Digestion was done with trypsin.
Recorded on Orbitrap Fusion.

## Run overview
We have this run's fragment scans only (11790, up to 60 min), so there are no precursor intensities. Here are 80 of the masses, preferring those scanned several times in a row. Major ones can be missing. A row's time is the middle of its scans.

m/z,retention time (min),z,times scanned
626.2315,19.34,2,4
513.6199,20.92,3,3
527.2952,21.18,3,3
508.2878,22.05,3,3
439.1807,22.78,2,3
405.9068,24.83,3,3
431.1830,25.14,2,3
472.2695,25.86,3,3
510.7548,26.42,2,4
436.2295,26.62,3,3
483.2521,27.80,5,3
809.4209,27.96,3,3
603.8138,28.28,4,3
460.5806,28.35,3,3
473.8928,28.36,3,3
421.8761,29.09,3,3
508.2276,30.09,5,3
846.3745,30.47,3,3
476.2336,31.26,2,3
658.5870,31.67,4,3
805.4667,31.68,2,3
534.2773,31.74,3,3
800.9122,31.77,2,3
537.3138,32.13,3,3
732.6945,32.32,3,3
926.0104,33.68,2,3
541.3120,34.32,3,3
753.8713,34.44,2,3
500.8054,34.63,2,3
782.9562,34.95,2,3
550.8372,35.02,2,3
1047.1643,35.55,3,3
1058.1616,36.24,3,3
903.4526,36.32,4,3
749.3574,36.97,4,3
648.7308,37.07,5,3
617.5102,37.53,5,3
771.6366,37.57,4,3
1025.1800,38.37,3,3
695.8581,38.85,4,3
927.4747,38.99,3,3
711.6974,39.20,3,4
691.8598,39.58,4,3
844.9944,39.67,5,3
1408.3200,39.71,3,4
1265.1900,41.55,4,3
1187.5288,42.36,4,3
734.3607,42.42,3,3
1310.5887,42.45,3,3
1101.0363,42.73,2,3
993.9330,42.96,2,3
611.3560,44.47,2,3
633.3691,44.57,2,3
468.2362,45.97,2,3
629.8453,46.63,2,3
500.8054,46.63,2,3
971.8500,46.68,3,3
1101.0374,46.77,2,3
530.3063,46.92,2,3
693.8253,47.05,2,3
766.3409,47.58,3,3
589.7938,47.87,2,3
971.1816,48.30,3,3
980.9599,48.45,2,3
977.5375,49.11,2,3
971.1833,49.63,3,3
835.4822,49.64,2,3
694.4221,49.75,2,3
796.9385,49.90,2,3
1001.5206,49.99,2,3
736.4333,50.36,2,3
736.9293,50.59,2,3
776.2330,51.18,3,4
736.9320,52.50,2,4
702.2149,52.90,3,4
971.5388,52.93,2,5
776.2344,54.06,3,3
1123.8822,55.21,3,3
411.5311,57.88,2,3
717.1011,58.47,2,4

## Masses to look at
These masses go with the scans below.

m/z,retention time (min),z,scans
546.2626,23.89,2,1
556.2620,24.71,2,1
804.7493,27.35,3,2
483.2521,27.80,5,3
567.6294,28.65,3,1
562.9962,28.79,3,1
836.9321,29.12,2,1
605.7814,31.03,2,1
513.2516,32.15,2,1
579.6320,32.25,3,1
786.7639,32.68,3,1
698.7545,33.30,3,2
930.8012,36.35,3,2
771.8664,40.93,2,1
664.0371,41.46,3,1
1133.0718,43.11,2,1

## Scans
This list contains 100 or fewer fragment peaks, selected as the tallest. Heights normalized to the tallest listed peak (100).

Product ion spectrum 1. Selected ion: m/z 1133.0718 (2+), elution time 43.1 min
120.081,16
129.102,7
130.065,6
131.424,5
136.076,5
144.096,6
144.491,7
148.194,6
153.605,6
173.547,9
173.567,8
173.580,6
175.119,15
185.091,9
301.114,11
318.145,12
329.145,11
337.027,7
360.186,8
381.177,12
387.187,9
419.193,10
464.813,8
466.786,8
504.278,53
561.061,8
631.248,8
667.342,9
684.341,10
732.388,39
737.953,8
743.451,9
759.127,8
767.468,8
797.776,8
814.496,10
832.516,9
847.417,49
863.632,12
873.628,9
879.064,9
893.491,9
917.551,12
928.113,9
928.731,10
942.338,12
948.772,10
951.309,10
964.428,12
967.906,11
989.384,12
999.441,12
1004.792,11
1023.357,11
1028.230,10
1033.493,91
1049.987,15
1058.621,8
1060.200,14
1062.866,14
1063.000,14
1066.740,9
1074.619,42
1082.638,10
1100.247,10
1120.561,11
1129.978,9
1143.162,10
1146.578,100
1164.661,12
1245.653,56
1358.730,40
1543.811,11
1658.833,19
Peak assignments:
175.119 → y1
504.278 → y4
732.388 → y6
847.417 → y7
1033.493 → y8
1146.578 → y9
1245.653 → y10
1358.730 → y11
1543.811 → y13
1658.833 → y14
318.145 → b3-H2O
419.193 → b4-H2O
301.114 → int(DGQ)
387.187 → int(TGLD)
120.081 → Imm-F
Top hit: FSTTGLDGQLVIWDLDSLER
Confidence in the match: 99%
Close rivals: nothing close

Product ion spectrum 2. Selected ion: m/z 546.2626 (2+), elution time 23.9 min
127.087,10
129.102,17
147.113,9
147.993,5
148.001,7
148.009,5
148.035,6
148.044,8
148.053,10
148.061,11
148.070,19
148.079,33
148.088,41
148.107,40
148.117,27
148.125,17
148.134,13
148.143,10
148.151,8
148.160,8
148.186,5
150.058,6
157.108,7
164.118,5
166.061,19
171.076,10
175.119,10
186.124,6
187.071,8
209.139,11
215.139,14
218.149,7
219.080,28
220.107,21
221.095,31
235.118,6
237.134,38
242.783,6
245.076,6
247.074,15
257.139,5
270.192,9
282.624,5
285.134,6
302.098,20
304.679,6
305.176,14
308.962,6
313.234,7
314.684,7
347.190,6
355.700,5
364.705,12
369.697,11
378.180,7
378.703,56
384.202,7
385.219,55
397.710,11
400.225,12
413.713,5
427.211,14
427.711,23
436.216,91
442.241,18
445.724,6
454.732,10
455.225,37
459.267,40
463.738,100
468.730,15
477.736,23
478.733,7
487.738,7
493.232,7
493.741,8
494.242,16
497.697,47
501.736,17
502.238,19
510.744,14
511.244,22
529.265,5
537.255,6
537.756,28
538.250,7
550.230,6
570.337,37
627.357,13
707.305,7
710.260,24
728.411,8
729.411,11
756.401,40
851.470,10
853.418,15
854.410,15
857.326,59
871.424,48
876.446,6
Peak assignments:
221.095 → y2
707.305 → y7
270.192 → b2
385.219 → b3
442.241 → b4
570.337 → b5
627.357 → b6
756.401 → b7
378.703 → b7++
871.424 → b8
436.216 → b8++
501.736 → b9++
305.176 → b6-H2O++
369.697 → b7-H2O++
853.418 → b8-H2O
427.211 → b8-H2O++
537.255 → parent-H2O++
302.098 → int(GED)
502.238 → b9++ 13C
Top hit: RLDGKGEDMA
Confidence in the match: 99%
Close rivals: nothing close

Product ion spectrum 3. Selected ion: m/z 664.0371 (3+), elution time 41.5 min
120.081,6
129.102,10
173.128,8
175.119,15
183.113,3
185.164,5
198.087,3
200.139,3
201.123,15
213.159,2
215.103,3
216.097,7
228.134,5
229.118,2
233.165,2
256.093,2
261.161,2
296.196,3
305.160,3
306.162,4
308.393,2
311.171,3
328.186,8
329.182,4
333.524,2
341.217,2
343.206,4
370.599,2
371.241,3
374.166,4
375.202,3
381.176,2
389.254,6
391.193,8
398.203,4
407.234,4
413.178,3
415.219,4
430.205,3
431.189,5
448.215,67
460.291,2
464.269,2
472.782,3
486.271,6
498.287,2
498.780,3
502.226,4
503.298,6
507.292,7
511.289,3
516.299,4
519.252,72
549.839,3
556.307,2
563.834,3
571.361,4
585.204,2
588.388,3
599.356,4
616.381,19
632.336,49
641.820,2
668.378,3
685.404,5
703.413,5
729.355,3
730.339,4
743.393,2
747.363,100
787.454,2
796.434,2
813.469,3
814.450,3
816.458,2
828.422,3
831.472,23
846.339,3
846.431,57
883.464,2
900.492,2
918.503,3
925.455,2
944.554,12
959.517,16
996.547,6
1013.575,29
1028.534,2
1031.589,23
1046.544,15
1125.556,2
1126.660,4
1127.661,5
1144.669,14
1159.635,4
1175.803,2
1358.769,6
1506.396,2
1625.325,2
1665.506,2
Peak assignments:
175.119 → y1
391.193 → y3
448.215 → y4
519.252 → y5
632.336 → y6
747.363 → y7
846.431 → y8
959.517 → y9
1046.544 → y10
1159.635 → y11
389.254 → b3
503.298 → b4
616.381 → b5
703.413 → b6
831.472 → b7
944.554 → b8
472.782 → b8++
1031.589 → b9
516.299 → b9++
1144.669 → b10
1358.769 → b12
374.166 → y3-NH3
430.205 → y4-H2O
431.189 → y4-NH3
216.097 → y4-NH3++
502.226 → y5-NH3
729.355 → y7-H2O
730.339 → y7-NH3
828.422 → y8-H2O
1028.534 → y10-H2O
371.241 → b3-H2O
486.271 → b4-NH3
599.356 → b5-NH3
685.404 → b6-H2O
343.206 → b6-H2O++
813.469 → b7-H2O
814.450 → b7-NH3
407.234 → b7-H2O++
464.269 → b8-NH3++
1013.575 → b9-H2O
507.292 → b9-H2O++
1126.660 → b10-H2O
563.834 → b10-H2O++
588.388 → a5
173.128 → int(IS-CO)
183.113 → int(IS-H2O)
185.164 → int(LV-CO)
200.139 → int(LN-CO)
201.123 → int(IS)
213.159 → int(LV)
215.103 → int(VD)
228.134 → int(LN)
229.118 → int(DL)
233.165 → int(FL-CO)
261.161 → int(FL)
311.171 → int(ISQ-H2O)
328.186 → int(LVD)
329.182 → int(ISQ)
341.217 → int(LNI)
375.202 → int(FLN)
415.219 → int(SLVD)
120.081 → Imm-F
1127.661 → b10-H2O 13C
Top hit: KFLNISQLSLVDLAGSER
Confidence in the match: 99%
Close rivals: nothing close

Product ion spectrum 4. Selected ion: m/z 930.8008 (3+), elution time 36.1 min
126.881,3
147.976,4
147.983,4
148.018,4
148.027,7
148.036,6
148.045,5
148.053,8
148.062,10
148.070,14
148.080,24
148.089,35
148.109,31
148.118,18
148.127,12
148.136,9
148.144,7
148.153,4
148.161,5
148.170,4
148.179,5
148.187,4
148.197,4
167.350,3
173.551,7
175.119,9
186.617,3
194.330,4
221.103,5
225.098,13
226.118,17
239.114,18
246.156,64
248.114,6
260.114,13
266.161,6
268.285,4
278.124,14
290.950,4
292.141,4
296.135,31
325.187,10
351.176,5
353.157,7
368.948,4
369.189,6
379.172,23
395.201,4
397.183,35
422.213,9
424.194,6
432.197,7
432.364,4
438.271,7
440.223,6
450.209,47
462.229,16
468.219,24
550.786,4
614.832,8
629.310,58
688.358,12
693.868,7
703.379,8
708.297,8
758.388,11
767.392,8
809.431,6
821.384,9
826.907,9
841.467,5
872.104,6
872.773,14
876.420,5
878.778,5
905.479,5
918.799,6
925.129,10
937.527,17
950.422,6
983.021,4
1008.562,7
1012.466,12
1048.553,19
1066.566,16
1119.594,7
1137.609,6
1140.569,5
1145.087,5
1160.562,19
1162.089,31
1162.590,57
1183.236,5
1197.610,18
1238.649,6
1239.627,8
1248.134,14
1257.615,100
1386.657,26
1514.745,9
Peak assignments:
175.119 → y1
246.156 → y2
462.229 → y4
708.297 → y6
821.384 → y7
950.422 → y8
1160.562 → y10
1257.615 → y11
629.310 → y11++
1386.657 → y12
1514.745 → y13
1162.089 → y20++
1197.610 → y21++
1248.134 → y22++
296.135 → b3
397.183 → b4
468.219 → b5
905.479 → b9
767.392 → b14++
278.124 → b3-H2O
379.172 → b4-H2O
450.209 → b5-H2O
693.868 → b13-H2O++
758.388 → b14-H2O++
369.189 → a4
440.223 → a5
925.129 → parent-NH3+++
221.103 → int(HT-H2O)
225.098 → int(SH)
226.118 → int(PQ)
239.114 → int(HT)
266.161 → int(HK)
325.187 → int(PQV)
395.201 → int(HKE)
438.271 → int(PQVL)
1162.590 → y20++ 13C
Top hit: ASHTAPQVLFSHKEPPLELMDTDAR
Confidence in the match: 99%
Close rivals: nothing close

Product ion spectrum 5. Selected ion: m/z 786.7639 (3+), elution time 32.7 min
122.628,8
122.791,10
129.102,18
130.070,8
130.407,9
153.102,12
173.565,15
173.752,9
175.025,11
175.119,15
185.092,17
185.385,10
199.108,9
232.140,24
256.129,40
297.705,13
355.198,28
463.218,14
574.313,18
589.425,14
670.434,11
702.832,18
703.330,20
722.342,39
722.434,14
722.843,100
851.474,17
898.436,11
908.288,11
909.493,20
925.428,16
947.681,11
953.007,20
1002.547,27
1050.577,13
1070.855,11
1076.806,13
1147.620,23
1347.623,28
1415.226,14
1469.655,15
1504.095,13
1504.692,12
Peak assignments:
175.119 → y1
722.434 → y6
851.474 → y7
1050.577 → y9
1147.620 → y10
574.313 → y10++
909.493 → y16++
953.007 → y17++
1002.547 → y18++
185.092 → b2
256.129 → b3
355.198 → b4
Top hit: (ac)-AAAVVSGKDIEKPQAEISPIHR
Confidence in the match: 90%
Close rivals: nothing close

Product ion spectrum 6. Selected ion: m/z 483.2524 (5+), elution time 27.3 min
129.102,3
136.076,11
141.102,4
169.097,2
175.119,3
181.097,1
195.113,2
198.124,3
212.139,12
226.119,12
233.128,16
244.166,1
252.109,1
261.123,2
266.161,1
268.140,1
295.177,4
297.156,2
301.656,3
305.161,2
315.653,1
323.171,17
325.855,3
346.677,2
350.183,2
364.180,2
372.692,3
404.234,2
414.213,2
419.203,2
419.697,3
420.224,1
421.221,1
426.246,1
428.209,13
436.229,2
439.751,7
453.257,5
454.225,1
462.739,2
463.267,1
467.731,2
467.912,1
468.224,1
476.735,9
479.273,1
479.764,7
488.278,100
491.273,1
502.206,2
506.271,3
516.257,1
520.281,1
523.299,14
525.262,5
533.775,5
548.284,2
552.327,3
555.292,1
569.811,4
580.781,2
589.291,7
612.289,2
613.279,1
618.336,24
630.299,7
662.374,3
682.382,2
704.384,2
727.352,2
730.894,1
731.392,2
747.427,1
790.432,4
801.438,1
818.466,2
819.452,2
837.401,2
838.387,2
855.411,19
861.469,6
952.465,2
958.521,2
Peak assignments:
175.119 → y1
426.246 → y4
523.299 → y5
404.234 → y7++
439.751 → y8++
488.278 → y9++
325.855 → y9+++
569.811 → y10++
618.336 → y11++
730.894 → y13++
266.161 → b2
630.299 → b5
315.653 → b5++
727.352 → b6
364.180 → b6++
855.411 → b7
428.209 → b7++
952.465 → b8
476.735 → b8++
525.262 → b9++
589.291 → b10++
506.271 → y5-NH3
662.374 → y6-NH3
790.432 → y7-NH3
861.469 → y8-NH3
958.521 → y9-NH3
479.764 → y9-NH3++
612.289 → b5-H2O
613.279 → b5-NH3
837.401 → b7-H2O
838.387 → b7-NH3
419.203 → b7-H2O++
419.697 → b7-NH3++
467.731 → b8-H2O++
468.224 → b8-NH3++
516.257 → b9-H2O++
580.781 → b10-NH3++
141.102 → int(PA-CO)
169.097 → int(PA)
195.113 → int(PP)
198.124 → int(PQ-CO)
226.119 → int(PQ)
233.128 → int(YP-CO)
252.109 → int(HN)
261.123 → int(YP)
297.156 → int(PAQ)
323.171 → int(PQP)
420.224 → int(PQPP)
453.257 → int(PAQR)
479.273 → int(QRPP)
502.206 → int(HNSY)
548.284 → int(PQPPQ)
136.076 → Imm-Y
731.392 → y13++ 13C
Top hit: KHNSYPQPPQPYPAQRPPGPR
Confidence in the match: 99%
Close rivals: nothing close

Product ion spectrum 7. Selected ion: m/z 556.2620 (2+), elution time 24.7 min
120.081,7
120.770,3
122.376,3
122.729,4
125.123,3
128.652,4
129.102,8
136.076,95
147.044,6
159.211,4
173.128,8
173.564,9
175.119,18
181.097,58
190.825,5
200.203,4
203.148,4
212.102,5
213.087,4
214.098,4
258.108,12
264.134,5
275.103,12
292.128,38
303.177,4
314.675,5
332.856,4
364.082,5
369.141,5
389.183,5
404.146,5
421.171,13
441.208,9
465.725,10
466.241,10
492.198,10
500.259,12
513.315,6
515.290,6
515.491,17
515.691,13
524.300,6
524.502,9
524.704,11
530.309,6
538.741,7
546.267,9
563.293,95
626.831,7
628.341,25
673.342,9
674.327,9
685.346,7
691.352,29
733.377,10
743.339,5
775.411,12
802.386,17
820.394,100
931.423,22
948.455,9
Peak assignments:
175.119 → y1
303.177 → y2
466.241 → y3
563.293 → y4
691.352 → y5
820.394 → y6
948.455 → y7
292.128 → b2
421.171 → b3
546.267 → y4-NH3
674.327 → y5-NH3
802.386 → y6-H2O
931.423 → y7-NH3
465.725 → y7-H2O++
275.103 → b2-NH3
404.146 → b3-NH3
264.134 → a2
258.108 → int(QE)
389.183 → int(QPY)
136.076 → Imm-Y
Top hit: YQEQPYQR
Confidence in the match: 99%
Close rivals: nothing close

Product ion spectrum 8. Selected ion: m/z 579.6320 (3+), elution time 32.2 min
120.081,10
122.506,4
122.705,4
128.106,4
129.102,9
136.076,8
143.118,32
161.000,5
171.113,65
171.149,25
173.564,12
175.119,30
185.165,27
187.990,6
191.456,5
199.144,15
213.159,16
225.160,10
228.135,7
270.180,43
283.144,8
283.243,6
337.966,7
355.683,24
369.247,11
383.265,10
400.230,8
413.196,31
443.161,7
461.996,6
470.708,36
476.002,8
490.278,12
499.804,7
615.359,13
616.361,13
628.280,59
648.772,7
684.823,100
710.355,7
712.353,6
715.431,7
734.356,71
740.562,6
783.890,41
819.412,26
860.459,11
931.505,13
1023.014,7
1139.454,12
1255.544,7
Peak assignments:
175.119 → y1
710.355 → y5
355.683 → y5++
413.196 → y6++
470.708 → y7++
1255.544 → y10
628.280 → y10++
684.823 → y11++
734.356 → y12++
783.890 → y13++
819.412 → y14++
171.113 → b2
270.180 → b3
369.247 → b4
1139.454 → y9-NH3
143.118 → a2
171.149 → int(VV-CO)
185.165 → int(VI-CO)
199.144 → int(VV)
213.159 → int(VI)
383.265 → int(AVVI)
136.076 → Imm-Y
Top hit: VAVVIVTDDDTYRDR
Confidence in the match: 99%
Close rivals: nothing close

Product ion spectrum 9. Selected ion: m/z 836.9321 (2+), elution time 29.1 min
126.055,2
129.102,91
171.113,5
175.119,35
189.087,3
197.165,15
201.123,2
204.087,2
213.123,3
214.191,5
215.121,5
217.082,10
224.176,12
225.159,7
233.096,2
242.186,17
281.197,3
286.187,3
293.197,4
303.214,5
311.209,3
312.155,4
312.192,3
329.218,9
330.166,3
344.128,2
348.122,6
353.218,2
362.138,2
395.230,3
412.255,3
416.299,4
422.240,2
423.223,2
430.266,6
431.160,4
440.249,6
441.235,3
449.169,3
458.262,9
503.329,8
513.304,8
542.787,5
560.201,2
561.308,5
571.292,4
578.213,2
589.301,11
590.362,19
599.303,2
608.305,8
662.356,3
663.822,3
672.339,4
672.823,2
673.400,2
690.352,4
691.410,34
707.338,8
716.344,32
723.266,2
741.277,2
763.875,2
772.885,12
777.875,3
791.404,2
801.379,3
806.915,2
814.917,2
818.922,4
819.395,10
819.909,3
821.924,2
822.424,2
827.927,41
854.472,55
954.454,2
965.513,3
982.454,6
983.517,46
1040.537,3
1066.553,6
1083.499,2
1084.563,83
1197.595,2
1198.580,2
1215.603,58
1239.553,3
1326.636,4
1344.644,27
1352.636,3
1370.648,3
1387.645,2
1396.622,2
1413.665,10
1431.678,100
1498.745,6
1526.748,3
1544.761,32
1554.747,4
Peak assignments:
175.119 → y1
303.214 → y2
416.299 → y3
503.329 → y4
590.362 → y5
691.410 → y6
854.472 → y7
983.517 → y8
1084.563 → y9
542.787 → y9++
1215.603 → y10
608.305 → y10++
1344.644 → y11
672.823 → y11++
1431.678 → y12
716.344 → y12++
1544.761 → y13
772.885 → y13++
242.186 → b2
329.218 → b3
458.262 → b4
589.301 → b5
690.352 → b6
819.395 → b7
982.454 → b8
1083.499 → b9
1370.648 → b12
1498.745 → b13
286.187 → y2-NH3
673.400 → y6-H2O
965.513 → y8-H2O
1066.553 → y9-H2O
1197.595 → y10-H2O
1198.580 → y10-NH3
599.303 → y10-H2O++
1326.636 → y11-H2O
663.822 → y11-H2O++
1413.665 → y12-H2O
707.338 → y12-H2O++
1526.748 → y13-H2O
763.875 → y13-H2O++
224.176 → b2-H2O
225.159 → b2-NH3
311.209 → b3-H2O
312.192 → b3-NH3
440.249 → b4-H2O
441.235 → b4-NH3
571.292 → b5-H2O
672.339 → b6-H2O
801.379 → b7-H2O
1239.553 → b11-H2O
1352.636 → b12-H2O
214.191 → a2
430.266 → a4
561.308 → a5
662.356 → a6
954.454 → a8
827.927 → parent-H2O++
189.087 → int(TS)
201.123 → int(LS)
217.082 → int(SE)
233.096 → int(MT)
312.155 → int(LSE-H2O)
330.166 → int(LSE)
344.128 → int(EMT-H2O)
348.122 → int(SEM)
362.138 → int(EMT)
449.169 → int(SEMT)
Top hit: KLSEMTEYTSSLKR
Confidence in the match: 99%
Close rivals: nothing close

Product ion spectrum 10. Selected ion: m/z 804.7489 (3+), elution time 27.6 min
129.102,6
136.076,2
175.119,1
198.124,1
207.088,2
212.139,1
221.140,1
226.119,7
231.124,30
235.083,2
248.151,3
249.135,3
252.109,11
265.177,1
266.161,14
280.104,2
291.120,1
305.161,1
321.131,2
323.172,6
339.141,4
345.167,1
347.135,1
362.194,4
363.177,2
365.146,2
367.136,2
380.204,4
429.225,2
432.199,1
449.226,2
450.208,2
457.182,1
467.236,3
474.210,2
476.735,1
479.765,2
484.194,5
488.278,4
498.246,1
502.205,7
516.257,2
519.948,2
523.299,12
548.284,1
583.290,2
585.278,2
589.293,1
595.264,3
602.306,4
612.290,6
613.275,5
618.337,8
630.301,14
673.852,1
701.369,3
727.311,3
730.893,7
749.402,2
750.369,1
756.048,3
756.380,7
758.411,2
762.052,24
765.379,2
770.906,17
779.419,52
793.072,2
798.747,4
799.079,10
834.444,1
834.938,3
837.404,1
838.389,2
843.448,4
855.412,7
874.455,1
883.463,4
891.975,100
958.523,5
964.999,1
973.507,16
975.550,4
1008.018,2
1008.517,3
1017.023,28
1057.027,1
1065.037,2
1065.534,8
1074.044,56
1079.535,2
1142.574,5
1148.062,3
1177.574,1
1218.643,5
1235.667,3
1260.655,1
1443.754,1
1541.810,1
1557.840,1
Same neutral mass as scan 6, at another charge and at about the same time. Shared peaks include scan 6's b7, b8++, b10++, y1, y5, y9++, y11++ and y13++.
Peak assignments:
175.119 → y1
523.299 → y5
975.550 → y9
488.278 → y9++
1235.667 → y11
618.337 → y11++
730.893 → y13++
1557.840 → y14
779.419 → y14++
843.448 → y15++
891.975 → y16++
973.507 → y17++
1017.023 → y18++
1074.044 → y19++
1142.574 → y20++
762.052 → y20+++
266.161 → b2
380.204 → b3
467.236 → b4
630.301 → b5
855.412 → b7
476.735 → b8++
1177.574 → b10
589.293 → b10++
958.523 → y9-NH3
479.765 → y9-NH3++
1218.643 → y11-NH3
673.852 → y12-NH3++
1443.754 → y13-NH3
770.906 → y14-NH3++
834.938 → y15-NH3++
883.463 → y16-NH3++
964.999 → y17-NH3++
1008.018 → y18-H2O++
1008.517 → y18-NH3++
1065.037 → y19-H2O++
1065.534 → y19-NH3++
248.151 → b2-H2O
249.135 → b2-NH3
362.194 → b3-H2O
363.177 → b3-NH3
449.226 → b4-H2O
450.208 → b4-NH3
612.290 → b5-H2O
613.275 → b5-NH3
837.404 → b7-H2O
838.389 → b7-NH3
516.257 → b9-H2O++
602.306 → a5
798.747 → parent-H2O+++
799.079 → parent-NH3+++
198.124 → int(PQ-CO)
226.119 → int(PQ)
252.109 → int(HN)
321.131 → int(HNS-H2O)
323.172 → int(PQP)
339.141 → int(HNS)
347.135 → int(NSY-H2O)
365.146 → int(NSY)
502.205 → int(HNSY)
548.284 → int(PQPPQ)
583.290 → int(PPQPY)
136.076 → Imm-Y
Top hit: KHNSYPQPPQPYPAQRPPGPR
Confidence in the match: 99%
Close rivals: nothing close

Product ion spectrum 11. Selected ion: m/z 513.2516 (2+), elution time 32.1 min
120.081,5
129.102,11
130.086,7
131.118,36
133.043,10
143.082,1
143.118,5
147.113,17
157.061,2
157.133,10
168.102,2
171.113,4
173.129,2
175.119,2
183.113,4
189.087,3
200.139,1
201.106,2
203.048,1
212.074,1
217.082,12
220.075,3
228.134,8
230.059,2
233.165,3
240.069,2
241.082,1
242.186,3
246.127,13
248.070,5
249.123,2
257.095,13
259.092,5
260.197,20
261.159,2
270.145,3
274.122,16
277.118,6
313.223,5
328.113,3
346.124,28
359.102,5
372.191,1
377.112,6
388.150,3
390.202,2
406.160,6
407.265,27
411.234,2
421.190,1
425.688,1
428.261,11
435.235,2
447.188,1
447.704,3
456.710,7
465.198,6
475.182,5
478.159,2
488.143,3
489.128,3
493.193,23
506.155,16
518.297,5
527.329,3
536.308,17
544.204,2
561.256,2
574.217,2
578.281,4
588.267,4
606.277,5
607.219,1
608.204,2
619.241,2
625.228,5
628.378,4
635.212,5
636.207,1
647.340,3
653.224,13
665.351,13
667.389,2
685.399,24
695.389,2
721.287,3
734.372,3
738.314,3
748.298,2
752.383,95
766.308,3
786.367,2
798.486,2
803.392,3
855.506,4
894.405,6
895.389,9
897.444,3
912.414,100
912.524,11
Peak assignments:
147.113 → y1
260.197 → y2
407.265 → y3
536.308 → y4
665.351 → y5
752.383 → y6
912.414 → y7
456.710 → y7++
274.122 → b2
619.241 → b5
766.308 → b6
129.102 → y1-H2O
130.086 → y1-NH3
242.186 → y2-H2O
518.297 → y4-H2O
647.340 → y5-H2O
734.372 → y6-H2O
894.405 → y7-H2O
895.389 → y7-NH3
447.704 → y7-H2O++
748.298 → b6-H2O
246.127 → a2
738.314 → a6
189.087 → int(SE-CO)
217.082 → int(SE)
220.075 → int(C(cam)S-CO)
230.059 → int(C(cam)S-H2O)
233.165 → int(FL-CO)
241.082 → int(EE-H2O)
248.070 → int(C(cam)S)
249.123 → int(EF-CO)
259.092 → int(EE)
261.159 → int(FL)
277.118 → int(EF)
328.113 → int(SEE-H2O)
346.124 → int(SEE)
359.102 → int(C(cam)SE-H2O)
372.191 → int(EFL-H2O)
377.112 → int(C(cam)SE)
388.150 → int(EEF-H2O)
390.202 → int(EFL)
406.160 → int(EEF)
493.193 → int(SEEF)
506.155 → int(C(cam)SEE)
120.081 → Imm-F
133.043 → Imm-C(cam)
Top hit: IC(cam)SEEFLK
Confidence in the match: 99%
Close rivals: nothing close

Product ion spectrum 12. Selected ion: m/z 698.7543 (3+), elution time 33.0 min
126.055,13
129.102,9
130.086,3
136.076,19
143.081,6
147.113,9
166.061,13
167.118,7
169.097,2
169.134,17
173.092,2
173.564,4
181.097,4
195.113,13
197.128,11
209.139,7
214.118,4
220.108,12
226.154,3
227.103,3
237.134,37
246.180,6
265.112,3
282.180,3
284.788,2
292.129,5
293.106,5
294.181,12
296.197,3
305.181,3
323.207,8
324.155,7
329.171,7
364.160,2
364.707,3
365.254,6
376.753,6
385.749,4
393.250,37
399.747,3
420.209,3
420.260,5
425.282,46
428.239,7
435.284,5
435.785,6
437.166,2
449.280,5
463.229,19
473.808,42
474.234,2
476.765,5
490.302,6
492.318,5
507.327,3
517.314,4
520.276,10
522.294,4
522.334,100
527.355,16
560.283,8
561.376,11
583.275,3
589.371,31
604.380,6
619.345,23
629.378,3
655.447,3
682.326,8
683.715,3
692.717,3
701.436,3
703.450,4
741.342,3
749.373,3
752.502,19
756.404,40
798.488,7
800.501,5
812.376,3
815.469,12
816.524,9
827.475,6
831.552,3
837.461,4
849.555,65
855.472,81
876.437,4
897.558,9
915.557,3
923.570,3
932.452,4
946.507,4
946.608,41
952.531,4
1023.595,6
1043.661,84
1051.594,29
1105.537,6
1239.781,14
Peak assignments:
147.113 → y1
246.180 → y2
527.355 → y5
655.447 → y6
752.502 → y7
376.753 → y7++
849.555 → y8
425.282 → y8++
946.608 → y9
473.808 → y9++
1043.661 → y10
522.334 → y10++
1239.781 → y12
237.134 → b2
463.229 → b4
560.283 → b5
329.171 → b6++
756.404 → b7
855.472 → b8
428.239 → b8++
952.531 → b9
476.765 → b9++
1051.594 → b10
129.102 → y1-H2O
130.086 → y1-NH3
837.461 → b8-H2O
209.139 → a2
827.475 → a8
1023.595 → a10
167.118 → int(PP-CO)
169.097 → int(PA)
169.134 → int(PV-CO)
195.113 → int(PP)
197.128 → int(PV)
226.154 → int(PK)
227.103 → int(PE)
282.180 → int(PAI)
294.181 → int(PPV)
296.197 → int(PVV)
323.207 → int(PPK)
324.155 → int(PEP)
364.160 → int(HPE)
393.250 → int(PPVV)
420.260 → int(PPPK)
490.302 → int(PPVVP)
492.318 → int(PVVPV)
507.327 → int(PKPAI)
517.314 → int(PPPPK)
520.276 → int(PEPPV)
589.371 → int(PPVVPV)
604.380 → int(PPKPAI)
619.345 → int(PEPPVV)
Top hit: VHPEPPVVPVPPPPKPAIVK
Confidence in the match: 99%
Close rivals: nothing close

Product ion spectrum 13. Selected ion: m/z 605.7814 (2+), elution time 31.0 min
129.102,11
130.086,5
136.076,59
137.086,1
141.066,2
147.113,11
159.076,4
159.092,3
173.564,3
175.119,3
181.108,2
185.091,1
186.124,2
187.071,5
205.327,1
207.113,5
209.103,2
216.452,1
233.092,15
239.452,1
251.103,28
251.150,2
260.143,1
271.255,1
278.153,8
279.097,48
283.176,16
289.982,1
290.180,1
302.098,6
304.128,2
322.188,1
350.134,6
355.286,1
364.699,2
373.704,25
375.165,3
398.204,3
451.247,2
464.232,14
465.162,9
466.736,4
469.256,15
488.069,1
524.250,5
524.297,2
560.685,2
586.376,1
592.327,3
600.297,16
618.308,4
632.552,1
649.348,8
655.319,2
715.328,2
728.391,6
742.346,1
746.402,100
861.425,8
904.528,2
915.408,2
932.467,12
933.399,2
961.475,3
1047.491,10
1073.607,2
Peak assignments:
147.113 → y1
278.153 → y2
464.232 → y3
592.327 → y4
649.348 → y5
746.402 → y6
373.704 → y6++
861.425 → y7
932.467 → y8
466.736 → y8++
1047.491 → y9
524.250 → y9++
279.097 → b2
350.134 → b3
465.162 → b4
129.102 → y1-H2O
130.086 → y1-NH3
260.143 → y2-H2O
251.103 → a2
159.076 → int(DA-CO)
186.124 → int(GK)
187.071 → int(DA)
283.176 → int(PGK)
302.098 → int(DAD)
398.204 → int(DPGK)
469.256 → int(PGKW)
600.297 → int(PGKWM)
136.076 → Imm-Y
159.092 → Imm-W
Top hit: YDADPGKWMK
Confidence in the match: 99%
Close rivals: nothing close

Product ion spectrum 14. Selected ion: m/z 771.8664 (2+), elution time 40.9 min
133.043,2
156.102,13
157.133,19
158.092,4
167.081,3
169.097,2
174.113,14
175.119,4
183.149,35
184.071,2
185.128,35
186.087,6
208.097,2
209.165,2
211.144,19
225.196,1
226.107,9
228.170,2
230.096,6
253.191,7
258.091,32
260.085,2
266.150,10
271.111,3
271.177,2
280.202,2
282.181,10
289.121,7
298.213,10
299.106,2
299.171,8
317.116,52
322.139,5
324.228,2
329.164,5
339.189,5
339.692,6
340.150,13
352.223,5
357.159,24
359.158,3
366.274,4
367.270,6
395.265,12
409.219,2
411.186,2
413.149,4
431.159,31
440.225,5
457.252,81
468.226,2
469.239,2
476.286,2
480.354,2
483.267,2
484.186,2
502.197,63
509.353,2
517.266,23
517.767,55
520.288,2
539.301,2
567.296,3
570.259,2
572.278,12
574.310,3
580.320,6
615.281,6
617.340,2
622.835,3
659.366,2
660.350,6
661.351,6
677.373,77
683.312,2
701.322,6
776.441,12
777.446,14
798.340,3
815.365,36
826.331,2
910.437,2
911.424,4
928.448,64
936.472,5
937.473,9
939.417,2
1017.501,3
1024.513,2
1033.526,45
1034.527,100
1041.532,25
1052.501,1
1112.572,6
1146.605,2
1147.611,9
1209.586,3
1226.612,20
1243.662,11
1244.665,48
Peak assignments:
175.119 → y1
457.252 → y4
572.278 → y5
701.322 → y6
815.365 → y7
928.448 → y8
1041.532 → y9
1112.572 → y10
1226.612 → y11
158.092 → y1-NH3
440.225 → y4-NH3
683.312 → y6-H2O
798.340 → y7-NH3
910.437 → y8-H2O
911.424 → y8-NH3
1024.513 → y9-NH3
1209.586 → y11-NH3
298.213 → int(AII)
299.171 → int(NAI)
133.043 → Imm-C(cam)
Top hit: RC(cam)NAIINEDPNAR
Confidence in the match: 90%
Close rivals: nothing close

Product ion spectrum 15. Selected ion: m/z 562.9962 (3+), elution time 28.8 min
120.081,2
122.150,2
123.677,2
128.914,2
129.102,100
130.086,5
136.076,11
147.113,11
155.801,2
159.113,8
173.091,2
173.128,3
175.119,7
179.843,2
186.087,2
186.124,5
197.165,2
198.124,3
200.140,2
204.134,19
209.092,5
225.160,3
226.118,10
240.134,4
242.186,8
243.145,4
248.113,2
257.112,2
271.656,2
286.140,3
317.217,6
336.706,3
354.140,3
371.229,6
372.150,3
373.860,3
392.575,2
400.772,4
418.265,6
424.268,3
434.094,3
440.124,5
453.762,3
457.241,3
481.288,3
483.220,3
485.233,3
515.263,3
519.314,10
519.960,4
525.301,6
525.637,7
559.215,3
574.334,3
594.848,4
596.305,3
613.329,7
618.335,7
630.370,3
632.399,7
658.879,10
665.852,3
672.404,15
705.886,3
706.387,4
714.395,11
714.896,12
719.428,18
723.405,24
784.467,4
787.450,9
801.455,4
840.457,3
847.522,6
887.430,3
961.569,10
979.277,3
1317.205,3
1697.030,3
Peak assignments:
147.113 → y1
204.134 → y2
317.217 → y3
159.113 → y3++
418.265 → y4
519.314 → y5
632.399 → y6
719.428 → y7
847.522 → y8
424.268 → y8++
961.569 → y9
481.288 → y9++
594.848 → y11++
630.370 → y12++
658.879 → y13++
723.405 → y14++
787.450 → y15++
525.301 → y15+++
242.186 → b2
371.229 → b3
613.329 → b6
840.457 → b8
129.102 → y1-H2O
130.086 → y1-NH3
186.124 → y2-H2O
714.395 → y14-H2O++
714.896 → y14-NH3++
225.160 → b2-NH3
596.305 → b6-NH3
186.087 → int(AN)
243.145 → int(NK)
372.150 → int(EGAN)
525.637 → y15+++ 13C
Top hit: LKEGANINKSLTTLGK
Confidence in the match: 99%
Close rivals: nothing close

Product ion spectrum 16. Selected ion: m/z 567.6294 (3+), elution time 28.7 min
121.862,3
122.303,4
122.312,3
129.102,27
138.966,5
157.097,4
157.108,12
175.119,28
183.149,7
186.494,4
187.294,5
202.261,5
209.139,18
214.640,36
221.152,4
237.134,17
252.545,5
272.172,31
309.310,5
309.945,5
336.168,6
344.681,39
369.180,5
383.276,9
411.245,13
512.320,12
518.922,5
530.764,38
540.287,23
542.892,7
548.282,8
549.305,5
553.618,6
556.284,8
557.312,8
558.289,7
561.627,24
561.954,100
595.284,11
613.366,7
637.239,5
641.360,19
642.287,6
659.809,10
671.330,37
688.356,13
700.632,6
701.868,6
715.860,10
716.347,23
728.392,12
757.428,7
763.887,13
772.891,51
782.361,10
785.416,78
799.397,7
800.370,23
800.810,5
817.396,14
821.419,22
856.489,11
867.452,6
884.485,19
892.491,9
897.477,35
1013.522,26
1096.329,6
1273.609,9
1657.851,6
Peak assignments:
175.119 → y1
272.172 → y2
214.640 → y3++
557.312 → y4
688.356 → y5
344.681 → y5++
817.396 → y6
530.764 → y9++
595.284 → y10++
659.809 → y11++
716.347 → y12++
772.891 → y13++
383.276 → b3
512.320 → b4
641.360 → b5
728.392 → b6
785.416 → b7
884.485 → b8
1013.522 → b9
1273.609 → b11
763.887 → b13++
157.108 → y1-H2O
411.245 → y3-NH3
540.287 → y4-NH3
671.330 → y5-NH3
336.168 → y5-NH3++
800.370 → y6-NH3
867.452 → b8-NH3
613.366 → a5
856.489 → a8
561.627 → parent-H2O+++
561.954 → parent-NH3+++
129.102 → int(GV-CO)
157.097 → int(GV)
Top hit: RLLEESGVEMERPR
Confidence in the match: 99%
Close rivals: nothing close

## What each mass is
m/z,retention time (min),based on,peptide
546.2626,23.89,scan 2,RLDGKGEDMA
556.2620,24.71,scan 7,YQEQPYQR
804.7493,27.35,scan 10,KHNSYPQPPQPYPAQRPPGPR
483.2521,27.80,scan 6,KHNSYPQPPQPYPAQRPPGPR
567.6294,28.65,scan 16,RLLEESGVEMERPR
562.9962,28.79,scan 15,LKEGANINKSLTTLGK
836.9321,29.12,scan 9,KLSEMTEYTSSLKR
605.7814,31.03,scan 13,YDADPGKWMK
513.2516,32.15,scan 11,IC(cam)SEEFLK
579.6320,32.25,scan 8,VAVVIVTDDDTYRDR
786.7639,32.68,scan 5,(ac)-AAAVVSGKDIEKPQAEISPIHR
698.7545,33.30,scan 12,VHPEPPVVPVPPPPKPAIVK
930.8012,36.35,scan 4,ASHTAPQVLFSHKEPPLELMDTDAR
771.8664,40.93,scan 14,RC(cam)NAIINEDPNAR
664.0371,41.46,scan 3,KFLNISQLSLVDLAGSER
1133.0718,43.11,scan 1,FSTTGLDGQLVIWDLDSLER